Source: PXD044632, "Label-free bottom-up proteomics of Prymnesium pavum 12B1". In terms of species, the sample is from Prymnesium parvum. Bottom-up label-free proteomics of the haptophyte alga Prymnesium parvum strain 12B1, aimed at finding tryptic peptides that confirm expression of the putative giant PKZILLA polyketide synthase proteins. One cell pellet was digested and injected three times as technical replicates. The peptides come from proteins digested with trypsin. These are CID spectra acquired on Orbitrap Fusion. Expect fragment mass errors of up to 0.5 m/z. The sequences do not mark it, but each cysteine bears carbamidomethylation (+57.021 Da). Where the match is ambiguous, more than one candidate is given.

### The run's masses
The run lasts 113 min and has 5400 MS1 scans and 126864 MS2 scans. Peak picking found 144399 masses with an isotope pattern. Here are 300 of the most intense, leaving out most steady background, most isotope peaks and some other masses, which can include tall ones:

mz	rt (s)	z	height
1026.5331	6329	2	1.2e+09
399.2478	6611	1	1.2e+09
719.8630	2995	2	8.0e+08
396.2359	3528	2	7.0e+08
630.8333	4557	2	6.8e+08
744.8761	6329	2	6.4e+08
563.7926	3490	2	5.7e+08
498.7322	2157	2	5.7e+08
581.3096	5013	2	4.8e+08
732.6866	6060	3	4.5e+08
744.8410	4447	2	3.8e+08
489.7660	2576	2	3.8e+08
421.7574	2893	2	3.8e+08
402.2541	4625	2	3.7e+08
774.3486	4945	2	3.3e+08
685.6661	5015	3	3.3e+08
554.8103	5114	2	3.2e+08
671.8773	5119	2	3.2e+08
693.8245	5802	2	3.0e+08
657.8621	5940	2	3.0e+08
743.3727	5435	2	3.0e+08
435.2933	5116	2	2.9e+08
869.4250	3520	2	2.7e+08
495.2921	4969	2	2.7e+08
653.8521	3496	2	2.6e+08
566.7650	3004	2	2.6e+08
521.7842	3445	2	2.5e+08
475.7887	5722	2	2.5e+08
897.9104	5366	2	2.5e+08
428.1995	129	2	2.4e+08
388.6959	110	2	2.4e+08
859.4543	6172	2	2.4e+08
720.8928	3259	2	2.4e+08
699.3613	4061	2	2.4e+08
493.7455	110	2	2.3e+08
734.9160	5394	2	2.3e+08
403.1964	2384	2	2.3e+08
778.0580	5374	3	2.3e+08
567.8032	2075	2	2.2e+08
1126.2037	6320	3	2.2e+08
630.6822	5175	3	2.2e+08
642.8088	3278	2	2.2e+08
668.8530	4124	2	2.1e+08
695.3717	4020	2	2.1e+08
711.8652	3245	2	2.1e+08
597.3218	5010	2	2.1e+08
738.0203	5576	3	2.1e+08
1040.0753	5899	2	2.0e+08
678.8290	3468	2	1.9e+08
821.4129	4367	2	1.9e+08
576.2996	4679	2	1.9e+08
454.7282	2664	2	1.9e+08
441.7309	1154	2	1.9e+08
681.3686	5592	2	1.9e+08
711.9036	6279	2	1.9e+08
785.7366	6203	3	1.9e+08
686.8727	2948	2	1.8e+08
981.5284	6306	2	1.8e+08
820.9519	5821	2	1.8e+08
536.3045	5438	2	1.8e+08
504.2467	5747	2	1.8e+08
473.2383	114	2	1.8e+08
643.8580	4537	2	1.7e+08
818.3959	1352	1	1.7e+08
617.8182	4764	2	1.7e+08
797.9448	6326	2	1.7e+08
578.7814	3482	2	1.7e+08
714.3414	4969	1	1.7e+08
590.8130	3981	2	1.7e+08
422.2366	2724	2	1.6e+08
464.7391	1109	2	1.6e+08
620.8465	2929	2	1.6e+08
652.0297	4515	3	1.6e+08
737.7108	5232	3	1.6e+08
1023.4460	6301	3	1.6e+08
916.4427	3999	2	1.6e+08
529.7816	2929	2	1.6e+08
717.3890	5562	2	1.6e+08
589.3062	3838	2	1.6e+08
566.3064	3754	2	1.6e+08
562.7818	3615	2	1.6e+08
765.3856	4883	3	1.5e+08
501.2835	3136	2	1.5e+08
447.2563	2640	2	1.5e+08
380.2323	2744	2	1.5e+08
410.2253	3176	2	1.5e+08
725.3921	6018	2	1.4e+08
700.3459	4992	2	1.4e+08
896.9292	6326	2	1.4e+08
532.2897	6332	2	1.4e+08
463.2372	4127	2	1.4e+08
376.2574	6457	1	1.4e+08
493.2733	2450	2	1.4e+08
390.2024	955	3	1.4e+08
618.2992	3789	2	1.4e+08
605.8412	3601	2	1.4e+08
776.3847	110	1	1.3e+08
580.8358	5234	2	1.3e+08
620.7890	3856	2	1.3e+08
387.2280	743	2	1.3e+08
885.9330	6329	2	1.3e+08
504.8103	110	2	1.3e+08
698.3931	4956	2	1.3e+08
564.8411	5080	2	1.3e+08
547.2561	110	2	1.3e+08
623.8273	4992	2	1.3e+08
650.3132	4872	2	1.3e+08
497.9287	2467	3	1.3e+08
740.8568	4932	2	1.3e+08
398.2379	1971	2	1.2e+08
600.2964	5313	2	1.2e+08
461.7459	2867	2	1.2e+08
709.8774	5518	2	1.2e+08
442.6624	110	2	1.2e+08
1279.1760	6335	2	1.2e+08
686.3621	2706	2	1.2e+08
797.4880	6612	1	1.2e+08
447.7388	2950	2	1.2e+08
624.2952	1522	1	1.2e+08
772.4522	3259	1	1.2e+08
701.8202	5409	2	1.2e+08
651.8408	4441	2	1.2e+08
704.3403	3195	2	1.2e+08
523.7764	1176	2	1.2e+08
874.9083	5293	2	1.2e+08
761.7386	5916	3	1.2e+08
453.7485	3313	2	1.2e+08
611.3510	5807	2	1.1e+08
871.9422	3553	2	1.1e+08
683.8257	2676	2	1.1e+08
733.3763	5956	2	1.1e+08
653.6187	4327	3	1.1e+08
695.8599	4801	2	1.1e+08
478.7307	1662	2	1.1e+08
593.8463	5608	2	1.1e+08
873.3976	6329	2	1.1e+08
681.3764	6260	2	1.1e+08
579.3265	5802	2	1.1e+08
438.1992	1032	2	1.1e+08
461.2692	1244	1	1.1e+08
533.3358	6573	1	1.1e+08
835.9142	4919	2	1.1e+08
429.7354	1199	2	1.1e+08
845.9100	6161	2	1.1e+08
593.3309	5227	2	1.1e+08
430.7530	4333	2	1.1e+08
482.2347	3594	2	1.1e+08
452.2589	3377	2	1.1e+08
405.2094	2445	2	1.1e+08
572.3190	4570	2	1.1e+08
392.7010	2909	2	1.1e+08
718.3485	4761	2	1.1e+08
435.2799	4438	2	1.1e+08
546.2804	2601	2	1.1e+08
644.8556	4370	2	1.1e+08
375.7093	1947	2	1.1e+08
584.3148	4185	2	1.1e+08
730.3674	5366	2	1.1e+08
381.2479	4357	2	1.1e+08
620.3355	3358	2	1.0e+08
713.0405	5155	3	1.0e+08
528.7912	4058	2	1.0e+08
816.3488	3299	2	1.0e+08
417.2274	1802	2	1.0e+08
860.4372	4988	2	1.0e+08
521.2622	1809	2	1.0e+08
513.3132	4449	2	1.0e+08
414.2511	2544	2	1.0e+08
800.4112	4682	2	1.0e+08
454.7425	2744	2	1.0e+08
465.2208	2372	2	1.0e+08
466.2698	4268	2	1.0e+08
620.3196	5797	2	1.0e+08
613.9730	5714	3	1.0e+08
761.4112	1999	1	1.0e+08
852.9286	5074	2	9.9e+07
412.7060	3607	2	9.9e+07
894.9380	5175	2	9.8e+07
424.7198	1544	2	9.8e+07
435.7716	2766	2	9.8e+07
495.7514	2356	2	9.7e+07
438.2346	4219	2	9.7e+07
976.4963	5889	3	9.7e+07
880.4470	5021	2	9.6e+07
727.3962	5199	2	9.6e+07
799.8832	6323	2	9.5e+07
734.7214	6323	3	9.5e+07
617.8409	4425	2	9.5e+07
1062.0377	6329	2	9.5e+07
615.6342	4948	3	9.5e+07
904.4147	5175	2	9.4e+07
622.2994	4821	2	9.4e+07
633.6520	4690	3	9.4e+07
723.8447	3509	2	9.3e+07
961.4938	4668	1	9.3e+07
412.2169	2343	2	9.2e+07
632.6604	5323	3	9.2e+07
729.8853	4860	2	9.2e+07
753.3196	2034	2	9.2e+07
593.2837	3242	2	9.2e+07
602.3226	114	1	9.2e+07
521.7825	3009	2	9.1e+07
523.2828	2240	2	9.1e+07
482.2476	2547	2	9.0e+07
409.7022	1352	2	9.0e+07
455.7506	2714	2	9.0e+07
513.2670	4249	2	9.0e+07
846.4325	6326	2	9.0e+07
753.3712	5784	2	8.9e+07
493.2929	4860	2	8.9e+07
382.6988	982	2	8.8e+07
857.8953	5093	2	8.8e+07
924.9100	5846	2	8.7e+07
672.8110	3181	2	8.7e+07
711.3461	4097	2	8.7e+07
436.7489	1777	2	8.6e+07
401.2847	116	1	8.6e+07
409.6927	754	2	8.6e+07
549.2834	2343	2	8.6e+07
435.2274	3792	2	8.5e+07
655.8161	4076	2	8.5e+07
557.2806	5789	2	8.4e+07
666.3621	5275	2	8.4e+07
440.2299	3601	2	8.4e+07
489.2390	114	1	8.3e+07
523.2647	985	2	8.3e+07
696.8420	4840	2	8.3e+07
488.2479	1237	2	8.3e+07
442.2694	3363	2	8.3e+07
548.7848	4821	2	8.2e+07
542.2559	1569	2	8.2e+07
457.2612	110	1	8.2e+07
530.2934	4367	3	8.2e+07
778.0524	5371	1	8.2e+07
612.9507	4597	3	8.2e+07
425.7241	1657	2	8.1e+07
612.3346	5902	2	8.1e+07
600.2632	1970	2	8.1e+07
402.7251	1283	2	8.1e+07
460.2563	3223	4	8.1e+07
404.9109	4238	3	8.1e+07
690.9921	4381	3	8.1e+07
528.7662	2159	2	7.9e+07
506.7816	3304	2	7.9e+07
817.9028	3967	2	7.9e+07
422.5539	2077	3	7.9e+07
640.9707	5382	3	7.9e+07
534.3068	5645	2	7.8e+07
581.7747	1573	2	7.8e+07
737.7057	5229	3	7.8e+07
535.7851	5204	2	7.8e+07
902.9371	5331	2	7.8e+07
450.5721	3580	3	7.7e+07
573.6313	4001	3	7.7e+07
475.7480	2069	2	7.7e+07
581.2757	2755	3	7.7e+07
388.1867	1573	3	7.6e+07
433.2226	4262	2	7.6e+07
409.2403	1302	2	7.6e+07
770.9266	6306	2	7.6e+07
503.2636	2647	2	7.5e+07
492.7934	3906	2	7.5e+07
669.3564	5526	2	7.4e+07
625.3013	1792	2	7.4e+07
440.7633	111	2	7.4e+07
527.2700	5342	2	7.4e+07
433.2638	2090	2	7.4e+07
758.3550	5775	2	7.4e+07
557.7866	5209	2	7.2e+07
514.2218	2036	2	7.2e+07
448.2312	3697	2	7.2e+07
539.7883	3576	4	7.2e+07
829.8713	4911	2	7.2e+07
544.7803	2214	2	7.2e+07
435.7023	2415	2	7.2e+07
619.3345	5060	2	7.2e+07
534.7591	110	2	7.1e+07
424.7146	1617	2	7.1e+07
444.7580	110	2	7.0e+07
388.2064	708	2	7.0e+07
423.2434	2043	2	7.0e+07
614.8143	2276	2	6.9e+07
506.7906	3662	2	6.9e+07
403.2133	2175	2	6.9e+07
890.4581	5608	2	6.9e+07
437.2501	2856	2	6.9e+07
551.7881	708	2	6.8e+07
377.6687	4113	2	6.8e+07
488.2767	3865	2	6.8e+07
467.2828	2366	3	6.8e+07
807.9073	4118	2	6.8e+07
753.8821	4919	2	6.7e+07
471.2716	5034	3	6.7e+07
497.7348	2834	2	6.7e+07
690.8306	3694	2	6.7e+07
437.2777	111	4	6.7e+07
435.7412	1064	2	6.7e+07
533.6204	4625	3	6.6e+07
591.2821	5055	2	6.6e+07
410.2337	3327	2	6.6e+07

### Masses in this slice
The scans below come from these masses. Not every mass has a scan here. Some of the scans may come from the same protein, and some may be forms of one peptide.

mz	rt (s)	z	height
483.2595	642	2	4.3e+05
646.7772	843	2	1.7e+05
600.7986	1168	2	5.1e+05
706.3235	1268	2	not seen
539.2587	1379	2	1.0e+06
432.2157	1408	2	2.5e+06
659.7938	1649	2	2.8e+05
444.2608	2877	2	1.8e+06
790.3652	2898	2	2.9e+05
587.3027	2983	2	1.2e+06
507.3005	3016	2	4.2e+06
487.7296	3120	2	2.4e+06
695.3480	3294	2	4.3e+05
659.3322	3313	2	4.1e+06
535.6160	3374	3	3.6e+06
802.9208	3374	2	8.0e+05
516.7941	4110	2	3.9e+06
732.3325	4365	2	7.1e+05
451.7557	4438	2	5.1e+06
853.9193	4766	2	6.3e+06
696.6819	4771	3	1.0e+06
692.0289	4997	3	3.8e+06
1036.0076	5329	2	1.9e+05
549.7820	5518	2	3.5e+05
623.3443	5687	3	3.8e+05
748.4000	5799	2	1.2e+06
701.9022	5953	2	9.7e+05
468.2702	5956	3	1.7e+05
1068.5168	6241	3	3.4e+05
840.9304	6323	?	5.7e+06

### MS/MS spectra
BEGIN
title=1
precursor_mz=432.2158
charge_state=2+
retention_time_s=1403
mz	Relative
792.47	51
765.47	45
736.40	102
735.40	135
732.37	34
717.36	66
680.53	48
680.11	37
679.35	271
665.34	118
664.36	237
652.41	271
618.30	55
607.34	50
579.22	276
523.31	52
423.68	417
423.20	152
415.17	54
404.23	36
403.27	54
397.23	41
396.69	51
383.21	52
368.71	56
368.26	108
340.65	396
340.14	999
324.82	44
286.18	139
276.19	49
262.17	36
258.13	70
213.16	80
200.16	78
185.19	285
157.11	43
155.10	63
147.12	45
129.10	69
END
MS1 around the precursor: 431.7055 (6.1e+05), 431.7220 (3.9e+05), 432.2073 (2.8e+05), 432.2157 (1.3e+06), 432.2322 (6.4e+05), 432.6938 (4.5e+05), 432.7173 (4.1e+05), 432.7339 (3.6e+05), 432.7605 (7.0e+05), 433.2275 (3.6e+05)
Shortlist: {"AGAGSMIEK": "99%"}
Peak identities: 423.68 -> precursor-H2O++ | 664.36 -> y6 | 735.40 -> y7 | 665.34 -> y6 M+1 | 368.26 -> y7++ | 200.16 -> b3 | 258.13 -> y2-H2O | 792.47 -> y8 | 396.69 -> y8++ | 607.34 -> y5 | 276.19 -> y2 | 147.12 -> y1

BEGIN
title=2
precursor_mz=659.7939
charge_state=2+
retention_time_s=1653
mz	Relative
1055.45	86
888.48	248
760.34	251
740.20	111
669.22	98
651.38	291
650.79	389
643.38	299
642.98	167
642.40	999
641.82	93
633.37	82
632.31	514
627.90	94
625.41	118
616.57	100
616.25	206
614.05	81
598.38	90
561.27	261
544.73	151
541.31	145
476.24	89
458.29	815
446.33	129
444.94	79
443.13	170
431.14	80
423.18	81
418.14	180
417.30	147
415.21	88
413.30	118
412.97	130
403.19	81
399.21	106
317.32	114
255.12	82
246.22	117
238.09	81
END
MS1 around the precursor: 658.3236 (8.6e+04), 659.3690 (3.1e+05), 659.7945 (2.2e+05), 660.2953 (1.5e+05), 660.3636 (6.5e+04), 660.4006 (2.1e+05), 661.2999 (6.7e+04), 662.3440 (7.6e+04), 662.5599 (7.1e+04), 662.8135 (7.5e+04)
Shortlist: {"ETAEQQADEAAR": "99%"}
Peak identities: 632.31 -> y6 | 650.79 -> precursor-H2O++ | 561.27 -> y5 | 760.34 -> y7 | 888.48 -> y8 | 544.73 -> y10++ | 541.31 -> b5-H2O | 446.33 -> y4 | 413.30 -> b4-H2O | 246.22 -> y2 | 317.32 -> y3 | 1055.45 -> b10-H2O | 633.37 -> y6 M+1 | 403.19 -> a4 | 431.14 -> b4 | 444.94 -> y8++

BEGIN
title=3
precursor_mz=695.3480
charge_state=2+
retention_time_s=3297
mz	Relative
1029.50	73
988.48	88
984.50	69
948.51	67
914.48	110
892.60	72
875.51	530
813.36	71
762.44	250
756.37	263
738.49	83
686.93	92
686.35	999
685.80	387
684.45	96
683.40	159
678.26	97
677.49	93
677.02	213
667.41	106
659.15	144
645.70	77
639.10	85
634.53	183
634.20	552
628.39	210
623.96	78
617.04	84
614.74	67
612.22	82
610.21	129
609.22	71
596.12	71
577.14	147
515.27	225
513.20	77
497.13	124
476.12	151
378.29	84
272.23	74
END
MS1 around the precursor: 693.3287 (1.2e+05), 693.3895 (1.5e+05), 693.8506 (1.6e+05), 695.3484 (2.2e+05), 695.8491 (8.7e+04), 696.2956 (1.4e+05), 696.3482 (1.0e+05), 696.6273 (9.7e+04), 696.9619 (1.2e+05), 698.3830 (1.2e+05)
Shortlist: {"SATAAILQGTDGER": "99%"}
Peak identities: 686.35 -> precursor-H2O++ | 634.20 -> y6 | 875.51 -> y8 | 756.37 -> b8 | 762.44 -> y7 | 515.27 -> b6 | 628.39 -> b7 | 476.12 -> y4 | 577.14 -> y5 | 610.21 -> b7-H2O | 497.13 -> b6-H2O | 914.48 -> b10 | 988.48 -> y9 | 738.49 -> b8-H2O | 1029.50 -> b11 | 813.36 -> b9

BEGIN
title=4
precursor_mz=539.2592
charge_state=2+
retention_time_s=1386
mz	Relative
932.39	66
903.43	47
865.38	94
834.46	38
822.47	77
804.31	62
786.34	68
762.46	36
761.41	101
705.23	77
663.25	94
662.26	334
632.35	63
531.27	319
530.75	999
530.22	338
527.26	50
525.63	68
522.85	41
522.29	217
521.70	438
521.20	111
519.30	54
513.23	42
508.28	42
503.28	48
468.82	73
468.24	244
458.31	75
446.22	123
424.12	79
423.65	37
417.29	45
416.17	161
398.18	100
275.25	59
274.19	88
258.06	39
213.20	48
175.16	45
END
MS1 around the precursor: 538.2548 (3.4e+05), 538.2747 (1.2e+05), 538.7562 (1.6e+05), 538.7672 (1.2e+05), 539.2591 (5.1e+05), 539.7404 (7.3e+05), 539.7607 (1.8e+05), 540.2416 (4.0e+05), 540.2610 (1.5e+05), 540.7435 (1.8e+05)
Shortlist: {"GTSAVSEGDVR": "99%"}
Peak identities: 530.22 -> precursor-H2O++ | 662.26 -> y6 | 416.17 -> b5 | 446.22 -> y4 | 761.41 -> y7 | 398.18 -> b5-H2O | 663.25 -> y6 M+1 | 274.19 -> y2 | 786.34 -> b9-H2O | 632.35 -> b7 | 804.31 -> b9 | 503.28 -> b6 | 903.43 -> b10 | 417.29 -> b5 M+1 | 175.16 -> y1 | 762.46 -> y7 M+1

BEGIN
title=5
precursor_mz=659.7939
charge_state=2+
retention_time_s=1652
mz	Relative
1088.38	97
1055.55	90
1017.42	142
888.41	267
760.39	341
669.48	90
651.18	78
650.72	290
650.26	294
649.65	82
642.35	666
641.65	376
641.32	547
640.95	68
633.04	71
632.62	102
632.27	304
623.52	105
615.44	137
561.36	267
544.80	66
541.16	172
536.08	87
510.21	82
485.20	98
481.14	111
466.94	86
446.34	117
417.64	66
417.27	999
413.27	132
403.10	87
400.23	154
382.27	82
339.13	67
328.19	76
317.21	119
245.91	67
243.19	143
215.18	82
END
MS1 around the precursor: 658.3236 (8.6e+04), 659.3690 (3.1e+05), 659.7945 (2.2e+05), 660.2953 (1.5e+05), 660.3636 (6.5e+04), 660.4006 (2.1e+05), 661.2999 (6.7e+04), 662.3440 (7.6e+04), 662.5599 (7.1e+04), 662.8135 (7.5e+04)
Same precursor as scan 2 and at about the same time. The peaks in common include scan 2's y3, y4, y5, y6, y7, y8 and y10++.
Shortlist: {"ETAEQQADEAAR": "99%"}
Peak identities: 760.39 -> y7 | 632.27 -> y6 | 650.72 -> precursor-H2O++ | 561.36 -> y5 | 888.41 -> y8 | 541.16 -> b5-H2O | 1017.42 -> y9 | 413.27 -> b4-H2O | 317.21 -> y3 | 446.34 -> y4 | 1088.38 -> y10 | 1055.55 -> b10-H2O | 403.10 -> a4 | 544.80 -> y10++

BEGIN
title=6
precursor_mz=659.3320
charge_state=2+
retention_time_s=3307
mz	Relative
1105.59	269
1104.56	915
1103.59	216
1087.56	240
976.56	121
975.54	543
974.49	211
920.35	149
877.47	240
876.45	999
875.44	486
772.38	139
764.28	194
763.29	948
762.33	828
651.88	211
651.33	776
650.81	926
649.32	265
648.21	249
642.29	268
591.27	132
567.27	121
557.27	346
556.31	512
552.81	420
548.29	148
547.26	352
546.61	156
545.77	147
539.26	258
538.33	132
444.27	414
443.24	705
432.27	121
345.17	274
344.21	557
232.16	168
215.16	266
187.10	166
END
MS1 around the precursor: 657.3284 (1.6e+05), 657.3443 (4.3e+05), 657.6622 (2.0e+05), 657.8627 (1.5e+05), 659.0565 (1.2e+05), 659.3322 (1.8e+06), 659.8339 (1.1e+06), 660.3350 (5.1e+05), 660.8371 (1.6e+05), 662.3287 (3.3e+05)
Shortlist: {"TIEVINTDAEGR": "99%"}
Peak identities: 650.81 -> precursor-H2O++ | 762.33 -> y7 | 443.24 -> b4 | 344.21 -> b3 | 556.31 -> b5 | 875.44 -> y8 | 547.26 -> y5 | 215.16 -> b2 | 648.21 -> y6 | 1103.59 -> y10 | 974.49 -> y9 | 232.16 -> y2 | 187.10 -> a2 | 548.29 -> y5 M+1 | 538.33 -> b5-H2O | 432.27 -> y4

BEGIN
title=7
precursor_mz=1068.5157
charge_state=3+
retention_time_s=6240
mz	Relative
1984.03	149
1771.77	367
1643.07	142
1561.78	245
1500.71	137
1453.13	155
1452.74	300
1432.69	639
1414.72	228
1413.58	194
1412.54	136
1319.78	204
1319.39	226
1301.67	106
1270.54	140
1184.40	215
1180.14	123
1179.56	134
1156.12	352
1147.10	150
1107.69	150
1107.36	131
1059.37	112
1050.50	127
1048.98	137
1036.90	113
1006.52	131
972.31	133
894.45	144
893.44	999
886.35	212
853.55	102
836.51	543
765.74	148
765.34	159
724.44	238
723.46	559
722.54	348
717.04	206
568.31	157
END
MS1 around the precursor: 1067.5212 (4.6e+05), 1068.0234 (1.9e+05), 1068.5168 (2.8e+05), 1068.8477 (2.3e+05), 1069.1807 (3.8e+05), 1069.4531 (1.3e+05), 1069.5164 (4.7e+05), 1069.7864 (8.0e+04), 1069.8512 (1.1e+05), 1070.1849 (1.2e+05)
Shortlist: {"YASICQEHGLCPIIEPEVTLGPGDYSIGK": "90%"}
Peak identities: 893.44 -> y9 | 1432.69 -> y14 | 723.46 -> b6 | 836.51 -> y8 | 1771.77 -> b15 | 1156.12 -> b20++ | 1561.78 -> y15 | 724.44 -> b6 M+1 | 1414.72 -> y14-H2O | 1319.39 -> b24++ or b11 | 1184.40 -> b21++ | 886.35 -> b15++ | 717.04 -> y14++ | 765.34 -> b13++ | 1107.69 -> y11 | 1147.10 -> b20-H2O++ | 1048.98 -> b18++ | 1500.71 -> b27++ | 972.31 -> b8-NH3 | 1006.52 -> y10 | 1301.67 -> b11-H2O

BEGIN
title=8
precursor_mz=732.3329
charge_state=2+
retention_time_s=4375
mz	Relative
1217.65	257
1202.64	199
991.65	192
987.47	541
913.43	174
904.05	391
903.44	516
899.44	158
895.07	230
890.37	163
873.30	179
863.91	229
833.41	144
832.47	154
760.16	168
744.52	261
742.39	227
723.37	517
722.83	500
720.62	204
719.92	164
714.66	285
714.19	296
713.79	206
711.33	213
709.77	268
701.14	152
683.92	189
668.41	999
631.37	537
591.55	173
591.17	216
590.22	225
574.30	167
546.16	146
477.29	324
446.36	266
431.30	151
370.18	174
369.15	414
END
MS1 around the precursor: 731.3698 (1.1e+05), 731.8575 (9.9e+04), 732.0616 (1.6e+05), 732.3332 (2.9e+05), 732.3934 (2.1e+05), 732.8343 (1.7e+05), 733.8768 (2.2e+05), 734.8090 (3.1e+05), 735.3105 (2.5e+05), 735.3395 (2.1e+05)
Shortlist: {"FVDDPADLEAESR": "99%"}
Peak identities: 987.47 -> y9 | 723.37 -> precursor-H2O++ | 477.29 -> b4 | 1217.65 -> y11 | 742.39 -> b7-H2O | 1202.64 -> b11 | 591.55 -> y5 | 574.30 -> b5 | 890.37 -> y8

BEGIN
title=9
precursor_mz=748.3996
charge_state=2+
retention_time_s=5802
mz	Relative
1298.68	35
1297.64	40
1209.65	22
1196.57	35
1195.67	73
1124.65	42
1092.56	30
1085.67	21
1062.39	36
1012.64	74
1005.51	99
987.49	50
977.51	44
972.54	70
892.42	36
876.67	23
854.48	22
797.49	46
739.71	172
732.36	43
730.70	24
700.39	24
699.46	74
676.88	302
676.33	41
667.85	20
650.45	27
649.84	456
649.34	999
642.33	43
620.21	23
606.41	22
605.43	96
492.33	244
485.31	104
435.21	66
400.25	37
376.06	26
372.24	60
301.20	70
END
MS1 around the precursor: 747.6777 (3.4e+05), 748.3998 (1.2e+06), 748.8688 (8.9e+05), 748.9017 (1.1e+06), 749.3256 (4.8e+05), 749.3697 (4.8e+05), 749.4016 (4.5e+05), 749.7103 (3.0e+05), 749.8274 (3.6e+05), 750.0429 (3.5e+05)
Shortlist: {"VVPDICLPMVAPGK": "90%"}
Peak identities: 649.34 -> y12++ | 739.71 -> precursor-H2O++ | 699.46 -> y7 | 1195.67 -> b11 | 301.20 -> y3 | 972.54 -> y9 | 372.24 -> y4 | 797.49 -> b7 | 1124.65 -> b10 | 1297.64 -> y12 | 1298.68 -> y12 M+1 | 1196.57 -> b11 M+1 | 700.39 -> y7 M+1 | 1085.67 -> y10

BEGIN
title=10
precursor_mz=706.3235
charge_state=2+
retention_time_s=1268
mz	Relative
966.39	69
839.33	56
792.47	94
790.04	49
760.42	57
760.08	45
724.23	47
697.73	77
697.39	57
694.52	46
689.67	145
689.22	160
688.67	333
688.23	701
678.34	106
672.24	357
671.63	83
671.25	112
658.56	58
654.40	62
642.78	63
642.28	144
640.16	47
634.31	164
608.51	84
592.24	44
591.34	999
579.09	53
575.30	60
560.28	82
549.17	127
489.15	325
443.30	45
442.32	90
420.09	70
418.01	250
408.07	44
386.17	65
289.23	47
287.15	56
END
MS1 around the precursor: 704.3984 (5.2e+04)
Shortlist: {"PSSSSSSSAPQYAR": "60%"}
Peak identities: 688.23 -> y6-NH3 | 418.01 -> a5 | 634.31 -> y5 | 792.47 -> y7 | 966.39 -> y9 | 760.42 -> b9-H2O | 697.39 -> precursor-H2O++

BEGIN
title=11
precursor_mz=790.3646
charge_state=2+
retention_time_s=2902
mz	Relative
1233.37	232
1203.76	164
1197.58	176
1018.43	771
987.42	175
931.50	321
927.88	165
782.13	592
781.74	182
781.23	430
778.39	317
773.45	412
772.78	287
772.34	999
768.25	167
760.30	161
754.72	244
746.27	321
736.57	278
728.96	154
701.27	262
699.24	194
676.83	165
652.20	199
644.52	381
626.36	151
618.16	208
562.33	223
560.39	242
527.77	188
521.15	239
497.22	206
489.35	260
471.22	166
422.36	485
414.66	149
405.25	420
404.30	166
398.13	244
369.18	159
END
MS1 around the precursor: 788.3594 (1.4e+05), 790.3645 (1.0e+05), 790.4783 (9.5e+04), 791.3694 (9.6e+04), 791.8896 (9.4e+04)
Shortlist: {"YLADVSDAQQQDAR": "90%"}
Peak identities: 1018.43 -> y9 | 781.23 -> precursor-H2O++ | 931.50 -> y8 | 489.35 -> y4 | 562.33 -> b5 | 471.22 -> y4-H2O

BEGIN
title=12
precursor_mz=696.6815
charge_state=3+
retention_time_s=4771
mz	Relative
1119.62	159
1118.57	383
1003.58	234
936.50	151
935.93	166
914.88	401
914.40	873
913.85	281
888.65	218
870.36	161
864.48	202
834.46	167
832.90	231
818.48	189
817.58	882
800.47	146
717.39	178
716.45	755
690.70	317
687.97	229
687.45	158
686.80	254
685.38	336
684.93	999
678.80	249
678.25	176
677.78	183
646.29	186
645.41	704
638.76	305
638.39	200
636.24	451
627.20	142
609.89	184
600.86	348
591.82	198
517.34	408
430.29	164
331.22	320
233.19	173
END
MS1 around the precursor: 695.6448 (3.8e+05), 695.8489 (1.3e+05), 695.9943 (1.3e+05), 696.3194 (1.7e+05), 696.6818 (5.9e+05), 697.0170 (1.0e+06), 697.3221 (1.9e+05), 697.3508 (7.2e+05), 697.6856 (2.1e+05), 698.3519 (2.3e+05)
Shortlist: {"QKEEGLDGLDDATAQSVLAK": "99%"}
Peak identities: 817.58 -> y8 | 716.45 -> y7 | 645.41 -> y6 | 636.24 -> b12++ | 517.34 -> y5 | 1118.57 -> y11 | 600.86 -> b11++ | 685.38 -> b6 | 331.22 -> y3 | 690.70 -> precursor-H2O+++ | 686.80 -> b13++ | 1003.58 -> y10 | 888.65 -> y9 | 591.82 -> b11-H2O++ | 818.48 -> y8 M+1 | 646.29 -> y6 M+1 | 677.78 -> b13-H2O++ | 717.39 -> y7 M+1 | 935.93 -> b18++ | 430.29 -> y4 | 1119.62 -> y11 M+1 | 800.47 -> b7 or y8-NH3

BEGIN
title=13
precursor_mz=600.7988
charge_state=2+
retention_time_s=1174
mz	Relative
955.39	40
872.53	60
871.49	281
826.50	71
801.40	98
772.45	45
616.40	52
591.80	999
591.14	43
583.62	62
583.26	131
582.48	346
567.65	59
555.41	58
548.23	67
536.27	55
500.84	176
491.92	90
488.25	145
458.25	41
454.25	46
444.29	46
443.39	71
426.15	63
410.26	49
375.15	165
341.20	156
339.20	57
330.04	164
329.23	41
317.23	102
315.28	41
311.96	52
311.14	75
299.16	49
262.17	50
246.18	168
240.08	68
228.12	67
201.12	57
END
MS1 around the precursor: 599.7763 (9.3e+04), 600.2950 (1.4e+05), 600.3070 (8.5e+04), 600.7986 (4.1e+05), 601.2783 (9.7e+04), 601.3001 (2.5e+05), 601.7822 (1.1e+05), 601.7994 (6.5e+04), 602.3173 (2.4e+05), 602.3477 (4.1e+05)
Shortlist: {"AEQQQQLEAR": "99%"}
Peak identities: 591.80 -> precursor-H2O++ | 500.84 -> y8++ | 246.18 -> y2 | 375.15 -> y3 | 488.25 -> y4 | 491.92 -> y8-H2O++ | 311.14 -> b3-H2O | 826.50 -> b7 | 228.12 -> y2-H2O | 201.12 -> b2 | 616.40 -> y5 | 329.23 -> b3 | 955.39 -> b8

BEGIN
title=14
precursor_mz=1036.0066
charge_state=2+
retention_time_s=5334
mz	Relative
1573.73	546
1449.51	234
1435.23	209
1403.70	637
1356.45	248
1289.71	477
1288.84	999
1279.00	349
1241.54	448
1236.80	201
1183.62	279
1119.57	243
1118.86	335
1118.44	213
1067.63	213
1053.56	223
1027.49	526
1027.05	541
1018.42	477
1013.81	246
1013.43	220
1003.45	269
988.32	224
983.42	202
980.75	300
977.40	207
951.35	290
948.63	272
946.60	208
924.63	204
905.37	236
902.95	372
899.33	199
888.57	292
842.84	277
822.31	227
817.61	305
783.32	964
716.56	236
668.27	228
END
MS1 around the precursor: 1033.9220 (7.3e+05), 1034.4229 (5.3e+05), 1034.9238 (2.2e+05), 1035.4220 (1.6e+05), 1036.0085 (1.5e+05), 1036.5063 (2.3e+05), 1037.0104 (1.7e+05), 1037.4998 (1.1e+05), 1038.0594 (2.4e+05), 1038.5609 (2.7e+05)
Against scan 12, this peptide measures about 17.02 Da lighter. Recurring here: scan 12's y7, y8, y9, y10 and y11. Shifted by that mass: scan 12's b6 to 668.27.
Shortlist: {"[-17.0265]-QKEEGLDGLDDATAQSVLAK": "90%"}
Peak identities: 1288.84 -> y13 | 783.32 -> b7 | 1403.70 -> y14 | 1573.73 -> y16 | 1027.05 -> precursor-H2O++ | 1289.71 -> y13 M+1 | 1118.86 -> y11 | 817.61 -> y8 | 980.75 -> y19++ | 888.57 -> y9 | 1183.62 -> b11 | 1003.45 -> y10 | 716.56 -> y7 | 668.27 -> b6 | 822.31 -> b8-H2O

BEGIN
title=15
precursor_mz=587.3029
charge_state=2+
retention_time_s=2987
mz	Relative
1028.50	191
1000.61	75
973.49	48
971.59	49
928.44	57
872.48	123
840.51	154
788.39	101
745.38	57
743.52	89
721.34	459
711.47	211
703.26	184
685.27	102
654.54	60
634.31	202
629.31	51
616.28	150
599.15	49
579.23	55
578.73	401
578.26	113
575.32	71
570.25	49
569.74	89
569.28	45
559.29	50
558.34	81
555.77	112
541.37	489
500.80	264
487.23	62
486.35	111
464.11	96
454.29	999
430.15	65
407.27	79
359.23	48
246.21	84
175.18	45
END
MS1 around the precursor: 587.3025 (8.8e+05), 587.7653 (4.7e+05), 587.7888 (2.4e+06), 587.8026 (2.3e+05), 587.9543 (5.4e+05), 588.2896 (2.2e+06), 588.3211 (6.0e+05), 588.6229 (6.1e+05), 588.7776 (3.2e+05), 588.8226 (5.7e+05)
Shortlist: {"AMVENAQALAR": "99%"}
Peak identities: 541.37 -> y5-NH3 | 578.73 -> precursor-H2O++ | 616.28 -> b6 | 872.48 -> y8 | 486.35 -> y9++ | 743.52 -> y7 | 246.21 -> y2 | 558.34 -> y5 | 430.15 -> y4 | 928.44 -> b9 | 629.31 -> y6 | 599.15 -> b6-NH3 | 971.59 -> y9 | 359.23 -> y3

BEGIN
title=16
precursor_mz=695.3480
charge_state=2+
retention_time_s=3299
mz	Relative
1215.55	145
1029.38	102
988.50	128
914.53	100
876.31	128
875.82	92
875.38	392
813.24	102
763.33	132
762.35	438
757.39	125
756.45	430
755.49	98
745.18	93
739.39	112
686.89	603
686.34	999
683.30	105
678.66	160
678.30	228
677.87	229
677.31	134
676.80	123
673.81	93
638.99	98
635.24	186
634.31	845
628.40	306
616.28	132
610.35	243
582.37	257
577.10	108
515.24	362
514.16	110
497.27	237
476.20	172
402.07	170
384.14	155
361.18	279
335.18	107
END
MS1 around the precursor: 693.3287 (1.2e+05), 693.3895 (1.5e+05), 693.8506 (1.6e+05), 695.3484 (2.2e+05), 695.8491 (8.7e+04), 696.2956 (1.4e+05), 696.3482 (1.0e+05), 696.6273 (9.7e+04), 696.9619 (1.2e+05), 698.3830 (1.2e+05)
The same precursor as scan 3 and at about the same time. Recurring here: scan 3's b8, b10, b11, y4, y6, y7, y8 and y9.
Shortlist: {"SATAAILQGTDGER": "99%"}
Peak identities: 686.34 -> precursor-H2O++ | 634.31 -> y6 | 762.35 -> y7 | 756.45 -> b8 | 875.38 -> y8 | 515.24 -> b6 | 628.40 -> b7 | 361.18 -> y3 | 610.35 -> b7-H2O | 497.27 -> b6-H2O | 635.24 -> y6 M+1 | 476.20 -> y4 | 402.07 -> b5 | 384.14 -> b5-H2O | 1215.55 -> b13 | 763.33 -> y7 M+1 | 616.28 -> y6-H2O or y12++ | 988.50 -> y9 | 757.39 -> b8 M+1 | 739.39 -> b8-NH3 | 1029.38 -> b11 | 914.53 -> b10

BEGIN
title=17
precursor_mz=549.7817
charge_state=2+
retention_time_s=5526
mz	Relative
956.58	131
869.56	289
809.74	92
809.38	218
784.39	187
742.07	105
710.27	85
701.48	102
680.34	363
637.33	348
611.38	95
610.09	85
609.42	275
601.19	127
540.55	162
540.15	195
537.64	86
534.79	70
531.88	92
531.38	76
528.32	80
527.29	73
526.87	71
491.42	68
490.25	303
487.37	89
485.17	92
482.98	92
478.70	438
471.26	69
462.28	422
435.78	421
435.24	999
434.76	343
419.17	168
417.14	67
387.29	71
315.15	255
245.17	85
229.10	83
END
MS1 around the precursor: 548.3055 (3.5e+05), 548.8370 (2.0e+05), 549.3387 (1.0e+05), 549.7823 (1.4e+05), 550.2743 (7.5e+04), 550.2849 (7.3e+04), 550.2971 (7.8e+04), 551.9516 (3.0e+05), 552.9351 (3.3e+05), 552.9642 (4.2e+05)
Shortlist: {"AAFEAFFPAK": "99%"}
Peak identities: 478.70 -> y8++ | 462.28 -> y4 | 680.34 -> y6 | 637.33 -> b6 | 490.25 -> b5 | 609.42 -> y5 | 315.15 -> y3 | 809.38 -> y7 | 784.39 -> b7 | 419.17 -> b4 | 956.58 -> y8 | 491.42 -> b5 M+1

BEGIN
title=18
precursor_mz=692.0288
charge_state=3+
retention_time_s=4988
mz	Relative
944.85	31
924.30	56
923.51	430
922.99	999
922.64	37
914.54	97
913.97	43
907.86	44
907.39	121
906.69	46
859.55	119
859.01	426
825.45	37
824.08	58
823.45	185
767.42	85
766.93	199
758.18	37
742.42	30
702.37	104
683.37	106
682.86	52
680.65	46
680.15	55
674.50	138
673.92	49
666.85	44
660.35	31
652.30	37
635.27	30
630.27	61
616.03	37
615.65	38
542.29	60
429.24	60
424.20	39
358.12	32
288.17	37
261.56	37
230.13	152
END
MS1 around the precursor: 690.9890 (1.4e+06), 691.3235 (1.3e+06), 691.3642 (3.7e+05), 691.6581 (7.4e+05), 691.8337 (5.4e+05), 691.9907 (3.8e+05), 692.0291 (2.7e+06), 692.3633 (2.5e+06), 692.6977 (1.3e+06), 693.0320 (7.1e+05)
Shortlist: {"TQQAIEAIYQGLKPQEEK": "90%"}
Peak identities: 922.99 -> y16++ | 859.01 -> y15++ | 766.93 -> y13++ | 823.45 -> y14++ | 230.13 -> b2 | 702.37 -> y12++ | 630.27 -> y5 | 542.29 -> b5 | 429.24 -> b4 | 666.85 -> y11++ | 358.12 -> b3 | 742.42 -> b7

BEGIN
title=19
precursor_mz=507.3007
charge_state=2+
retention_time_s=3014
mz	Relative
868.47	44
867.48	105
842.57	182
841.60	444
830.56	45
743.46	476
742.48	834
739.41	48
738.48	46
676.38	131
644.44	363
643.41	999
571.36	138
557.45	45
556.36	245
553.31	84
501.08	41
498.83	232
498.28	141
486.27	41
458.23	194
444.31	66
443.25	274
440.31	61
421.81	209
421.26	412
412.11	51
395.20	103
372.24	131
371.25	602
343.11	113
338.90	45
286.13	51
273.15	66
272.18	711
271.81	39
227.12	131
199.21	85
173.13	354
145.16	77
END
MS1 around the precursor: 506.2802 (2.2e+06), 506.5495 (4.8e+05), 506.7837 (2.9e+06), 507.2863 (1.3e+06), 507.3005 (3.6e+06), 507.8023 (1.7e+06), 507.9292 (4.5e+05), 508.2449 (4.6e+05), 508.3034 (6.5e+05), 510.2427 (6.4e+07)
Shortlist: {"TAVVSLPAGAK": "99%"}
Peak identities: 643.41 -> y7 | 742.48 -> y8 | 272.18 -> b3 | 371.25 -> b4 | 743.46 -> y8 M+1 | 841.60 -> y9 | 421.26 -> y9++ | 644.44 -> y7 M+1 | 173.13 -> b2 | 443.25 -> y5 | 556.36 -> y6 | 458.23 -> b5 | 842.57 -> y9 M+1 | 498.28 -> precursor-H2O++ | 571.36 -> b6 | 372.24 -> b4 M+1 | 867.48 -> b10 | 553.31 -> b6-H2O | 145.16 -> a2 | 444.31 -> y5 M+1 | 440.31 -> b5-H2O | 739.41 -> b8 | 557.45 -> y6 M+1 | 868.47 -> b10 M+1

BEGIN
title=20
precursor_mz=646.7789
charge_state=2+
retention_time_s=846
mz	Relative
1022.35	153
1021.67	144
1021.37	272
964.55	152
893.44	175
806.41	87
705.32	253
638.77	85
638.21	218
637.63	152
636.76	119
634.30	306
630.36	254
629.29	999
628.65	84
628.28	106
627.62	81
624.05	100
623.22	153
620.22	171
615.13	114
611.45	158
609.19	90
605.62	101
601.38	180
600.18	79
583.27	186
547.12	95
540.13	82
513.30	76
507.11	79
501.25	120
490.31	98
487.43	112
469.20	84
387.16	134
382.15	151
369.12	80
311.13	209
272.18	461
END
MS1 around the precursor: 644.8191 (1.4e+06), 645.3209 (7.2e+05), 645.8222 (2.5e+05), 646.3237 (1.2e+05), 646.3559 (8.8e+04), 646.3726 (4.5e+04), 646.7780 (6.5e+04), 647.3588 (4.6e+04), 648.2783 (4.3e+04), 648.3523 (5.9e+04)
Shortlist: {"EAQASTASCDPR": "99%"}
Peak identities: 272.18 -> y2 | 634.30 -> y5 | 1021.37 -> b10 | 705.32 -> y6 | 311.13 -> b3-H2O | 893.44 -> y8 | 637.63 -> precursor-H2O++ | 964.55 -> y9 | 382.15 -> b4-H2O | 387.16 -> y3 | 487.43 -> b5 | 547.12 -> y4 | 806.41 -> y7 | 469.20 -> b5-H2O

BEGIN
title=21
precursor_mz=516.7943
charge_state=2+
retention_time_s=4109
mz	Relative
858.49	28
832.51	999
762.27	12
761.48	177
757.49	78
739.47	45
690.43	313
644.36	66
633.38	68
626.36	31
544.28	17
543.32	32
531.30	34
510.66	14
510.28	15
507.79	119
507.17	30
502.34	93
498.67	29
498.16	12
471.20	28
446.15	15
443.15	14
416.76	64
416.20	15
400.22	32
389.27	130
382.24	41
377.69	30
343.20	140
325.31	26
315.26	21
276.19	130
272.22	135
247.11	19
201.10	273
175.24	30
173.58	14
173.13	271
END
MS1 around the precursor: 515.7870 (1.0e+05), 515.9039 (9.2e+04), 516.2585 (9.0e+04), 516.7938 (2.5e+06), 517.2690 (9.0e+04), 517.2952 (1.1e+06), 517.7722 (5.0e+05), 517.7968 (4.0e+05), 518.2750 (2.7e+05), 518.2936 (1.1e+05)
Shortlist: {"TVAAGMLLTR": "99%"}
Peak identities: 832.51 -> y8 | 690.43 -> y6 | 201.10 -> b2 | 173.13 -> a2 | 761.48 -> y7 | 343.20 -> b4 | 272.22 -> b3 | 389.27 -> y3 | 276.19 -> y2 | 507.79 -> precursor-H2O++ | 502.34 -> y4 | 757.49 -> b8 | 633.38 -> y5 | 644.36 -> b7 | 416.76 -> y8++ | 739.47 -> b8-H2O | 382.24 -> b5-H2O | 531.30 -> b6 | 400.22 -> b5 | 626.36 -> b7-H2O | 175.24 -> y1 | 858.49 -> b9 | 325.31 -> b4-H2O | 315.26 -> a4

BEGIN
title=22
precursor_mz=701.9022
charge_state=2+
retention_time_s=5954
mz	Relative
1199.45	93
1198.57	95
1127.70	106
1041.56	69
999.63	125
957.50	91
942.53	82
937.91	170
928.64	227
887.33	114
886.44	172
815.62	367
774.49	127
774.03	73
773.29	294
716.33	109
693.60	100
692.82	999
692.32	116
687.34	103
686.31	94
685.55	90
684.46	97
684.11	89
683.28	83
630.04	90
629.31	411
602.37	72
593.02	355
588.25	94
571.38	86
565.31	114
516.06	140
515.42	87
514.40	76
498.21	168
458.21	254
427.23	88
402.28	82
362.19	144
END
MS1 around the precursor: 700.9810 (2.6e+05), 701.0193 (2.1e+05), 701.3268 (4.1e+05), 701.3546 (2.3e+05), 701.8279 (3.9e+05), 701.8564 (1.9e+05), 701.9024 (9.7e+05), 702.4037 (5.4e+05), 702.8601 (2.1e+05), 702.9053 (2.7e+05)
Shortlist: {"QFGAALGALIVSQK": "99%"}
Peak identities: 692.82 -> precursor-H2O++ | 815.62 -> y8 | 458.21 -> b5-NH3 | 928.64 -> y9 | 362.19 -> y3 | 999.63 -> y10 | 716.33 -> b8 | 1127.70 -> y12 | 687.34 -> y6 | 588.25 -> b6 | 571.38 -> b6-NH3 | 942.53 -> b10 | 1041.56 -> b11

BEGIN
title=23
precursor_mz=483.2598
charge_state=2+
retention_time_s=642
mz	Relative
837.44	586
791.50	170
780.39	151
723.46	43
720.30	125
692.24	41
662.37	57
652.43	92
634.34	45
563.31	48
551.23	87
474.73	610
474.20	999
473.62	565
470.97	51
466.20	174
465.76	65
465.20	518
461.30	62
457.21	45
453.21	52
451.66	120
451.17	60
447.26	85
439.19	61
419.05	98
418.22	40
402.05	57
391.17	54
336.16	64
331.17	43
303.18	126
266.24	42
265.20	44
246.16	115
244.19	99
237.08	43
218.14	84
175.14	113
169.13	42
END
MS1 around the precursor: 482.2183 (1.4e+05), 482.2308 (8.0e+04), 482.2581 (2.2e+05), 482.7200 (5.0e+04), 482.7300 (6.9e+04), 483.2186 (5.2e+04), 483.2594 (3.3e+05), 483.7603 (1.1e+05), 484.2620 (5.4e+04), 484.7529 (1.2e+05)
Shortlist: {"KGGATGYGVR": "99%"}
Peak identities: 474.20 -> precursor-H2O++ | 837.44 -> y9 | 791.50 -> b9 | 780.39 -> y8 | 175.14 -> y1 | 652.43 -> y6 | 551.23 -> y5 | 634.34 -> y6-H2O | 331.17 -> y3 | 723.46 -> y7 | 169.13 -> b2-NH3 | 692.24 -> b8

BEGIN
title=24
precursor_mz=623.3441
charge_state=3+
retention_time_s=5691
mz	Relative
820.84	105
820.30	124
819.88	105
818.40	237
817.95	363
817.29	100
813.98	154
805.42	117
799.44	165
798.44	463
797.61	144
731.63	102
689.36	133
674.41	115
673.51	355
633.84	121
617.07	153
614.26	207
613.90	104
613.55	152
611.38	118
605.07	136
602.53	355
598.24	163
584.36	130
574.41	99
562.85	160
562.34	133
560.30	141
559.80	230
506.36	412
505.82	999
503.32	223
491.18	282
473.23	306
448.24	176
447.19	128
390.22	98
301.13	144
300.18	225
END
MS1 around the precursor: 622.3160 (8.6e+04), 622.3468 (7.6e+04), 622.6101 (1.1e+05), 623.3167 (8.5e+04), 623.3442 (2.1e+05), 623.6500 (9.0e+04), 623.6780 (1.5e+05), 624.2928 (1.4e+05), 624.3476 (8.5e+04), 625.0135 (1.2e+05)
Shortlist: {"LQELHLFGADAAVITAAK": "90%"}
Peak identities: 673.51 -> y7 | 602.53 -> y6 | 503.32 -> y5 | 562.85 -> b10++ | 813.98 -> y16++ | 633.84 -> b12++ | 674.41 -> y7 M+1 | 390.22 -> y4

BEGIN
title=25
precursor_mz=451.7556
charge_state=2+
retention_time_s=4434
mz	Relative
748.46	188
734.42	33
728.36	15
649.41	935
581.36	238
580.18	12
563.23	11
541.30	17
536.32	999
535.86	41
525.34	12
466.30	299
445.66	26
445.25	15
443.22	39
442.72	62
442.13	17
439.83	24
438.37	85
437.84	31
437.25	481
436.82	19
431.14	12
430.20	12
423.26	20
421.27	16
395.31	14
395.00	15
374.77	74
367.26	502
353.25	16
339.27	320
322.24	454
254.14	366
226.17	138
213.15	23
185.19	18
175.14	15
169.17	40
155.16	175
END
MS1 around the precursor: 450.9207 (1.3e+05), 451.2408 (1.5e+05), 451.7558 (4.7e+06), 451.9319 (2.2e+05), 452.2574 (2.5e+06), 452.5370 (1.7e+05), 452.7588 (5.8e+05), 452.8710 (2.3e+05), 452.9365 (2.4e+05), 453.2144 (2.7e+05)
Shortlist: {"GPVLVDFR": "99%"}
Peak identities: 536.32 -> y4 | 649.41 -> y5 | 367.26 -> b4 | 437.25 -> y3 | 322.24 -> y2 | 254.14 -> b3 | 466.30 -> b5 | 581.36 -> b6 | 748.46 -> y6 | 155.16 -> b2 | 226.17 -> a3 | 374.77 -> y6++ | 442.72 -> precursor-H2O++ | 175.14 -> y1

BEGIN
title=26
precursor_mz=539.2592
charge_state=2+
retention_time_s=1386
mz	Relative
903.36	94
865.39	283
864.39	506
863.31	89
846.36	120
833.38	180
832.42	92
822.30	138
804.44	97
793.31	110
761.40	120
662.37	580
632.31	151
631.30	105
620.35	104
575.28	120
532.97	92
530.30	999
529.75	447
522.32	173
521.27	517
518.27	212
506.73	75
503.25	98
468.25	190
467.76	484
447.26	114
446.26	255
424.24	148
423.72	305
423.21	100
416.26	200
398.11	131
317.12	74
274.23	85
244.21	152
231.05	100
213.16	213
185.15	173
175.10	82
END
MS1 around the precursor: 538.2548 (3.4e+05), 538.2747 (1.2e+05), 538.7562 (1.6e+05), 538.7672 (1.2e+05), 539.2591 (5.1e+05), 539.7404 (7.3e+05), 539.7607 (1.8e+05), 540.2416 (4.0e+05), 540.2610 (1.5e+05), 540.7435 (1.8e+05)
Same precursor as scan 4 and at about the same time. Shared peaks include that scan's b7, b9, b10, y1, y2, y4, y6 and y7.
Shortlist: {"GTSAVSEGDVR": "99%"}
Peak identities: 530.30 -> precursor-H2O++ | 662.37 -> y6 | 446.26 -> y4 | 416.26 -> b5 | 632.31 -> b7 | 575.28 -> y5 | 761.40 -> y7 | 503.25 -> b6 | 804.44 -> b9 | 903.36 -> b10 | 832.42 -> y8 | 274.23 -> y2 | 175.10 -> y1 | 317.12 -> b4

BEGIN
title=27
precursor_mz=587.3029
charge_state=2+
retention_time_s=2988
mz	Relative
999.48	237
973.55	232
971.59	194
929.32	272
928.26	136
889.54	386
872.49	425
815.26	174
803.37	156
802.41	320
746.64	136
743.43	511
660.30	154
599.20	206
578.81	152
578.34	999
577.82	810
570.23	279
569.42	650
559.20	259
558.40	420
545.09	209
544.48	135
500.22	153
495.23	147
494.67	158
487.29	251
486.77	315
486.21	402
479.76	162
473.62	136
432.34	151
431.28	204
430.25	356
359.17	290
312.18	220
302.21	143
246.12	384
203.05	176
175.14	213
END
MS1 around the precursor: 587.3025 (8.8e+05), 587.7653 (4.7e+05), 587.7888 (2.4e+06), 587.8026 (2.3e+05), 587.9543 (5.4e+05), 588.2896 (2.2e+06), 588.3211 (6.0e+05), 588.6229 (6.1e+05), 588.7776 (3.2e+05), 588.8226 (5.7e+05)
Same precursor as scan 15 and at about the same time. Recurring here: that scan's y2, y3, y4, y5, y7, y8, y9 and y9++.
Shortlist: {"AMVENAQALAR": "99%"}
Peak identities: 578.34 -> precursor-H2O++ | 743.43 -> y7 | 872.49 -> y8 | 558.40 -> y5 | 486.21 -> y9++ | 246.12 -> y2 | 430.25 -> y4 | 359.17 -> y3 | 999.48 -> b10 | 175.14 -> y1 or a2 | 599.20 -> b6-NH3 | 971.59 -> y9 | 203.05 -> b2 | 815.26 -> b8 | 302.21 -> b3

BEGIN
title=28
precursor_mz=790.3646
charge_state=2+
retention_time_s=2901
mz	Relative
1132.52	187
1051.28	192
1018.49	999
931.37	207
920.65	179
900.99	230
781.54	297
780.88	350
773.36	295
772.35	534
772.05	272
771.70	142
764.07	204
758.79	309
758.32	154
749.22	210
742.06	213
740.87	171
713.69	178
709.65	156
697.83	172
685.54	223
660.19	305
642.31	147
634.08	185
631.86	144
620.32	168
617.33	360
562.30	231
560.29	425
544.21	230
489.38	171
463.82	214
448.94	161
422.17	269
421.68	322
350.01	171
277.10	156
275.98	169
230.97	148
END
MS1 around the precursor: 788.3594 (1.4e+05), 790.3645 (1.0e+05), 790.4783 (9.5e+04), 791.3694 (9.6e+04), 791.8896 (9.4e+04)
Same precursor as scan 11 and at about the same time. Recurring here: that scan's b5, y4, y8 and y9.
Shortlist: {"YLADVSDAQQQDAR": "90%"}
Peak identities: 1018.49 -> y9 | 617.33 -> y5 | 780.88 -> precursor-H2O++ | 562.30 -> b5 | 544.21 -> b5-H2O | 931.37 -> y8 | 489.38 -> y4

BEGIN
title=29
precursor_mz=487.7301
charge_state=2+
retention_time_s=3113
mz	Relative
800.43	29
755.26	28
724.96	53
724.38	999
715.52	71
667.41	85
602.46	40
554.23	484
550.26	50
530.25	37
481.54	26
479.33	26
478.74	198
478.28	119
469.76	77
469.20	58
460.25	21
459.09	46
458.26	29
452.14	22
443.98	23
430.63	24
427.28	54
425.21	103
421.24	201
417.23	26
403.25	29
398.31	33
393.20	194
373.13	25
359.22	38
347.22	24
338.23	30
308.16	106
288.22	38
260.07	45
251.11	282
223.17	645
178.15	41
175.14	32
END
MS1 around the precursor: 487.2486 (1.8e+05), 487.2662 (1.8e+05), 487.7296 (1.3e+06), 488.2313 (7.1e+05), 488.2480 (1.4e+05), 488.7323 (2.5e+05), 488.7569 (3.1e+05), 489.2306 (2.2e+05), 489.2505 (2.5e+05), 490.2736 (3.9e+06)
Shortlist: {"SYGIESYR": "99%"}
Peak identities: 724.38 -> y6 | 223.17 -> a2 | 554.23 -> y4 | 251.11 -> b2 | 421.24 -> b4 | 478.74 -> precursor-H2O++ | 393.20 -> a4 | 308.16 -> b3 | 425.21 -> y3 | 667.41 -> y5 | 550.26 -> b5 | 175.14 -> y1 | 338.23 -> y2 | 800.43 -> b7 | 403.25 -> b4-H2O

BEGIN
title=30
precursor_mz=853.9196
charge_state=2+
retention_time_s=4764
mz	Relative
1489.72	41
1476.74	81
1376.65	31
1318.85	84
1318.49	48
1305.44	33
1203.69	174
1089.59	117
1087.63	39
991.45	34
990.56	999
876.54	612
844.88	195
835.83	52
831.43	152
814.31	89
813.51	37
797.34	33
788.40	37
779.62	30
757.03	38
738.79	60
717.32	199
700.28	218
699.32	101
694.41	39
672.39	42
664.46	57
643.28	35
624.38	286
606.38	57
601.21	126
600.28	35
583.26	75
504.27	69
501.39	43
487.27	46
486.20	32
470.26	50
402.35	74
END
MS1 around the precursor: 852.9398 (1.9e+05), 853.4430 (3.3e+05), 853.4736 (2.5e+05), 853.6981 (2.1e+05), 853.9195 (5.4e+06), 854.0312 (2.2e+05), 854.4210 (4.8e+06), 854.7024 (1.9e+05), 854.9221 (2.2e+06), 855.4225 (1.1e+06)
Shortlist: {"MVGTDNVNPDYVALAK": "99%"}
Peak identities: 990.56 -> y9 | 876.54 -> y8 | 700.28 -> b7-NH3 | 717.32 -> b7 | 844.88 -> precursor-H2O++ | 1203.69 -> y11 | 831.43 -> b8 | 601.21 -> b6-NH3 | 1089.59 -> y10 | 699.32 -> b7-H2O | 814.31 -> b8-NH3 | 1318.85 -> y12 | 1476.74 -> y14 | 402.35 -> y4 | 504.27 -> b5 | 664.46 -> y6 | 501.39 -> y5 | 1489.72 -> b14 | 813.51 -> b8-H2O | 788.40 -> y15++ | 600.28 -> b6-H2O | 991.45 -> y9 M+1 | 486.20 -> b5-H2O | 1376.65 -> b13

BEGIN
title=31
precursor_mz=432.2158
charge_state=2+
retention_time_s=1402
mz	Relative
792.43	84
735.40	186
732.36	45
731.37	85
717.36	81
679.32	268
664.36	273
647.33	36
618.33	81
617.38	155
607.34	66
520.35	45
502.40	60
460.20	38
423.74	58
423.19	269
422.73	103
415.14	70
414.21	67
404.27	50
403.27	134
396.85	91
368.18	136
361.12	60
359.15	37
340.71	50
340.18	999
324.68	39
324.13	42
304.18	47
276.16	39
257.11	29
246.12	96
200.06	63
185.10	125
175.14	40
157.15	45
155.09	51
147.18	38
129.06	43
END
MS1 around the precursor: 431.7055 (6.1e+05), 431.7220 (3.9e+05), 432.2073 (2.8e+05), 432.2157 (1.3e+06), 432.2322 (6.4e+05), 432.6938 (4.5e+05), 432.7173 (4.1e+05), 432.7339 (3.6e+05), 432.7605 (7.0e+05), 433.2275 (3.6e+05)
The same precursor as scan 1 and at about the same time. The peaks in common include that scan's y1, y2, y5, y6, y7, y7++, y8 and y8++.
Shortlist: {"AGAGSMIEK": "99%"}
Peak identities: 664.36 -> y6 | 423.19 -> precursor-H2O++ | 735.40 -> y7 | 368.18 -> y7++ | 396.85 -> y8++ | 792.43 -> y8 | 717.36 -> b8 | 607.34 -> y5 | 200.06 -> b3 | 502.40 -> y4-H2O | 304.18 -> y5++ | 520.35 -> y4 | 129.06 -> b2 | 276.16 -> y2 | 147.18 -> y1 | 647.33 -> y6-NH3 | 257.11 -> b4

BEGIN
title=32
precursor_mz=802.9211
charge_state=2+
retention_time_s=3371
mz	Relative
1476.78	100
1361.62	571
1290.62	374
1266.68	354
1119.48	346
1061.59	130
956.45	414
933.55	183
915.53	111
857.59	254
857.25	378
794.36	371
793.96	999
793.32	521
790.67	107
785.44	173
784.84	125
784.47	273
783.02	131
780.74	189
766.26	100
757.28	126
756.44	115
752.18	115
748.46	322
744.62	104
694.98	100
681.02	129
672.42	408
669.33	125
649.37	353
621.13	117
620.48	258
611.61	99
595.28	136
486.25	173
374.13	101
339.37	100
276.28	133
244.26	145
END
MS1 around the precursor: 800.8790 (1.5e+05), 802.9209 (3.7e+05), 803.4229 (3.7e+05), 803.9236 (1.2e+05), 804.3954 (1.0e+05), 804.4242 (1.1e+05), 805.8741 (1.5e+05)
Shortlist: {"KPIFYVGQGANDAPK": "99%"}
Peak identities: 793.96 -> precursor-H2O++ | 1361.62 -> b13 | 956.45 -> y10 | 672.42 -> y7 | 857.25 -> y9 | 1290.62 -> b12 | 1266.68 -> y12 | 649.37 -> b5 | 1119.48 -> y11 | 748.46 -> b6 | 933.55 -> b8 | 486.25 -> b4 | 244.26 -> y2 | 1061.59 -> b10 | 915.53 -> b8-H2O | 339.37 -> b3 | 1476.78 -> y14

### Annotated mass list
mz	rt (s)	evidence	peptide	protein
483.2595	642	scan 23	KGGATGYGVR	Cytosol aminopeptidase domain-containing protein (A0AB34K1E9)
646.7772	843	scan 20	EAQASTASCDPR	Major facilitator superfamily (MFS) profile domain-containing protein (A0AB34JN41)
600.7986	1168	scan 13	AEQQQQLEAR	UBA domain-containing protein (A0AB34J691)
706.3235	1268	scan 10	PSSSSSSSAPQYAR (uncertain)	RanBP2-type domain-containing protein (A0AB34IGQ4), if the peptide is right
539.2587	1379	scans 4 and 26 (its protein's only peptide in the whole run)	GTSAVSEGDVR	EamA domain-containing protein (A0AB34JT15) (rests on one peptide)
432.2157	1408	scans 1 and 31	AGAGSMIEK	Cytosol aminopeptidase domain-containing protein (A0AB34K1E9)
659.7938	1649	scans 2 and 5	ETAEQQADEAAR	UBA domain-containing protein (A0AB34J691)
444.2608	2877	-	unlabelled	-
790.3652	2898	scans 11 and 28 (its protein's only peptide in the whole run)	YLADVSDAQQQDAR	LisH domain-containing protein ARMC9 (A0AB34JNC5) (rests on one peptide)
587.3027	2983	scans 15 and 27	AMVENAQALAR	fructose-bisphosphate aldolase (A0AB34JLC3)
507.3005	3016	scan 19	TAVVSLPAGAK	Cytosol aminopeptidase domain-containing protein (A0AB34K1E9)
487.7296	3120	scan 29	SYGIESYR	Acetolactate synthase (A0AB34J562)
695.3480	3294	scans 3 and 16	SATAAILQGTDGER	ABC transporter domain-containing protein (A0AB34IGK4)
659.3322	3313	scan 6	TIEVINTDAEGR	Cytosol aminopeptidase domain-containing protein (A0AB34K1E9)
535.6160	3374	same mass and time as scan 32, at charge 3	KPIFYVGQGANDAPK	Acetolactate synthase (A0AB34J562)
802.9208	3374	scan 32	KPIFYVGQGANDAPK	Acetolactate synthase (A0AB34J562)
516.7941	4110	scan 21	TVAAGMLLTR	Cytosol aminopeptidase domain-containing protein (A0AB34K1E9)
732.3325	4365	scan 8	FVDDPADLEAESR	Major facilitator superfamily (MFS) profile domain-containing protein (A0AB34JN41)
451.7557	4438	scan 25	GPVLVDFR	Acetolactate synthase (A0AB34J562)
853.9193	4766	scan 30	MVGTDNVNPDYVALAK	Acetolactate synthase (A0AB34J562)
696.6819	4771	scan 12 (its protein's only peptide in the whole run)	QKEEGLDGLDDATAQSVLAK	GatB/YqeY domain-containing protein (A0AB34J4E0) (rests on one peptide)
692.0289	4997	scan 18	TQQAIEAIYQGLKPQEEK	Acetolactate synthase (A0AB34J562)
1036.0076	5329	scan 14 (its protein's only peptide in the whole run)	[-17.0265]-QKEEGLDGLDDATAQSVLAK	GatB/YqeY domain-containing protein (A0AB34J4E0) (rests on one peptide)
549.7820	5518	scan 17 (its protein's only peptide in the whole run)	AAFEAFFPAK	Cytoplasmic dynein 2 light intermediate chain 1 (A0AB34ISZ4) (rests on one peptide)
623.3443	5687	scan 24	LQELHLFGADAAVITAAK	Cytosol aminopeptidase domain-containing protein (A0AB34K1E9)
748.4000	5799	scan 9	VVPDICLPMVAPGK	Acetolactate synthase (A0AB34J562)
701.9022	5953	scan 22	QFGAALGALIVSQK	Cytosol aminopeptidase domain-containing protein (A0AB34K1E9)
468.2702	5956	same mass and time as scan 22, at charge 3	QFGAALGALIVSQK	Cytosol aminopeptidase domain-containing protein (A0AB34K1E9)
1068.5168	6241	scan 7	YASICQEHGLCPIIEPEVTLGPGDYSIGK	fructose-bisphosphate aldolase (A0AB34JLC3)
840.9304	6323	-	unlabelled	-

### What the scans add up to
- Scans 1, 6, 19, 21, 22, 23, 24 and 31: 7 peptides of Cytosol aminopeptidase domain-containing protein (AB1Y20_015781, A0AB34K1E9). These scans cover residues 701-711, 733-746, 791-818, 911-919, 976-987 and 1109-1118 of its 1129 residues.
- Scans 2, 5 and 13: 2 peptides of UBA domain-containing protein (AB1Y20_004018, A0AB34J691). These scans cover residues 267-278 and 332-341 of its 525 residues.
- Scans 7, 15 and 27: 2 peptides of fructose-bisphosphate aldolase (AB1Y20_021484, A0AB34JLC3). These scans cover residues 196-235 of its 409 residues.
- Scans 8 and 20: 2 peptides of Major facilitator superfamily (MFS) profile domain-containing protein (AB1Y20_018337, A0AB34JN41). These scans cover residues 289-313 of its 778 residues.
- Scans 9, 18, 25, 29, 30 and 32: 6 peptides of Acetolactate synthase (AB1Y20_005076, A0AB34J562). These scans cover residues 242-256, 409-426, 531-554 and 573-594 of its 621 residues.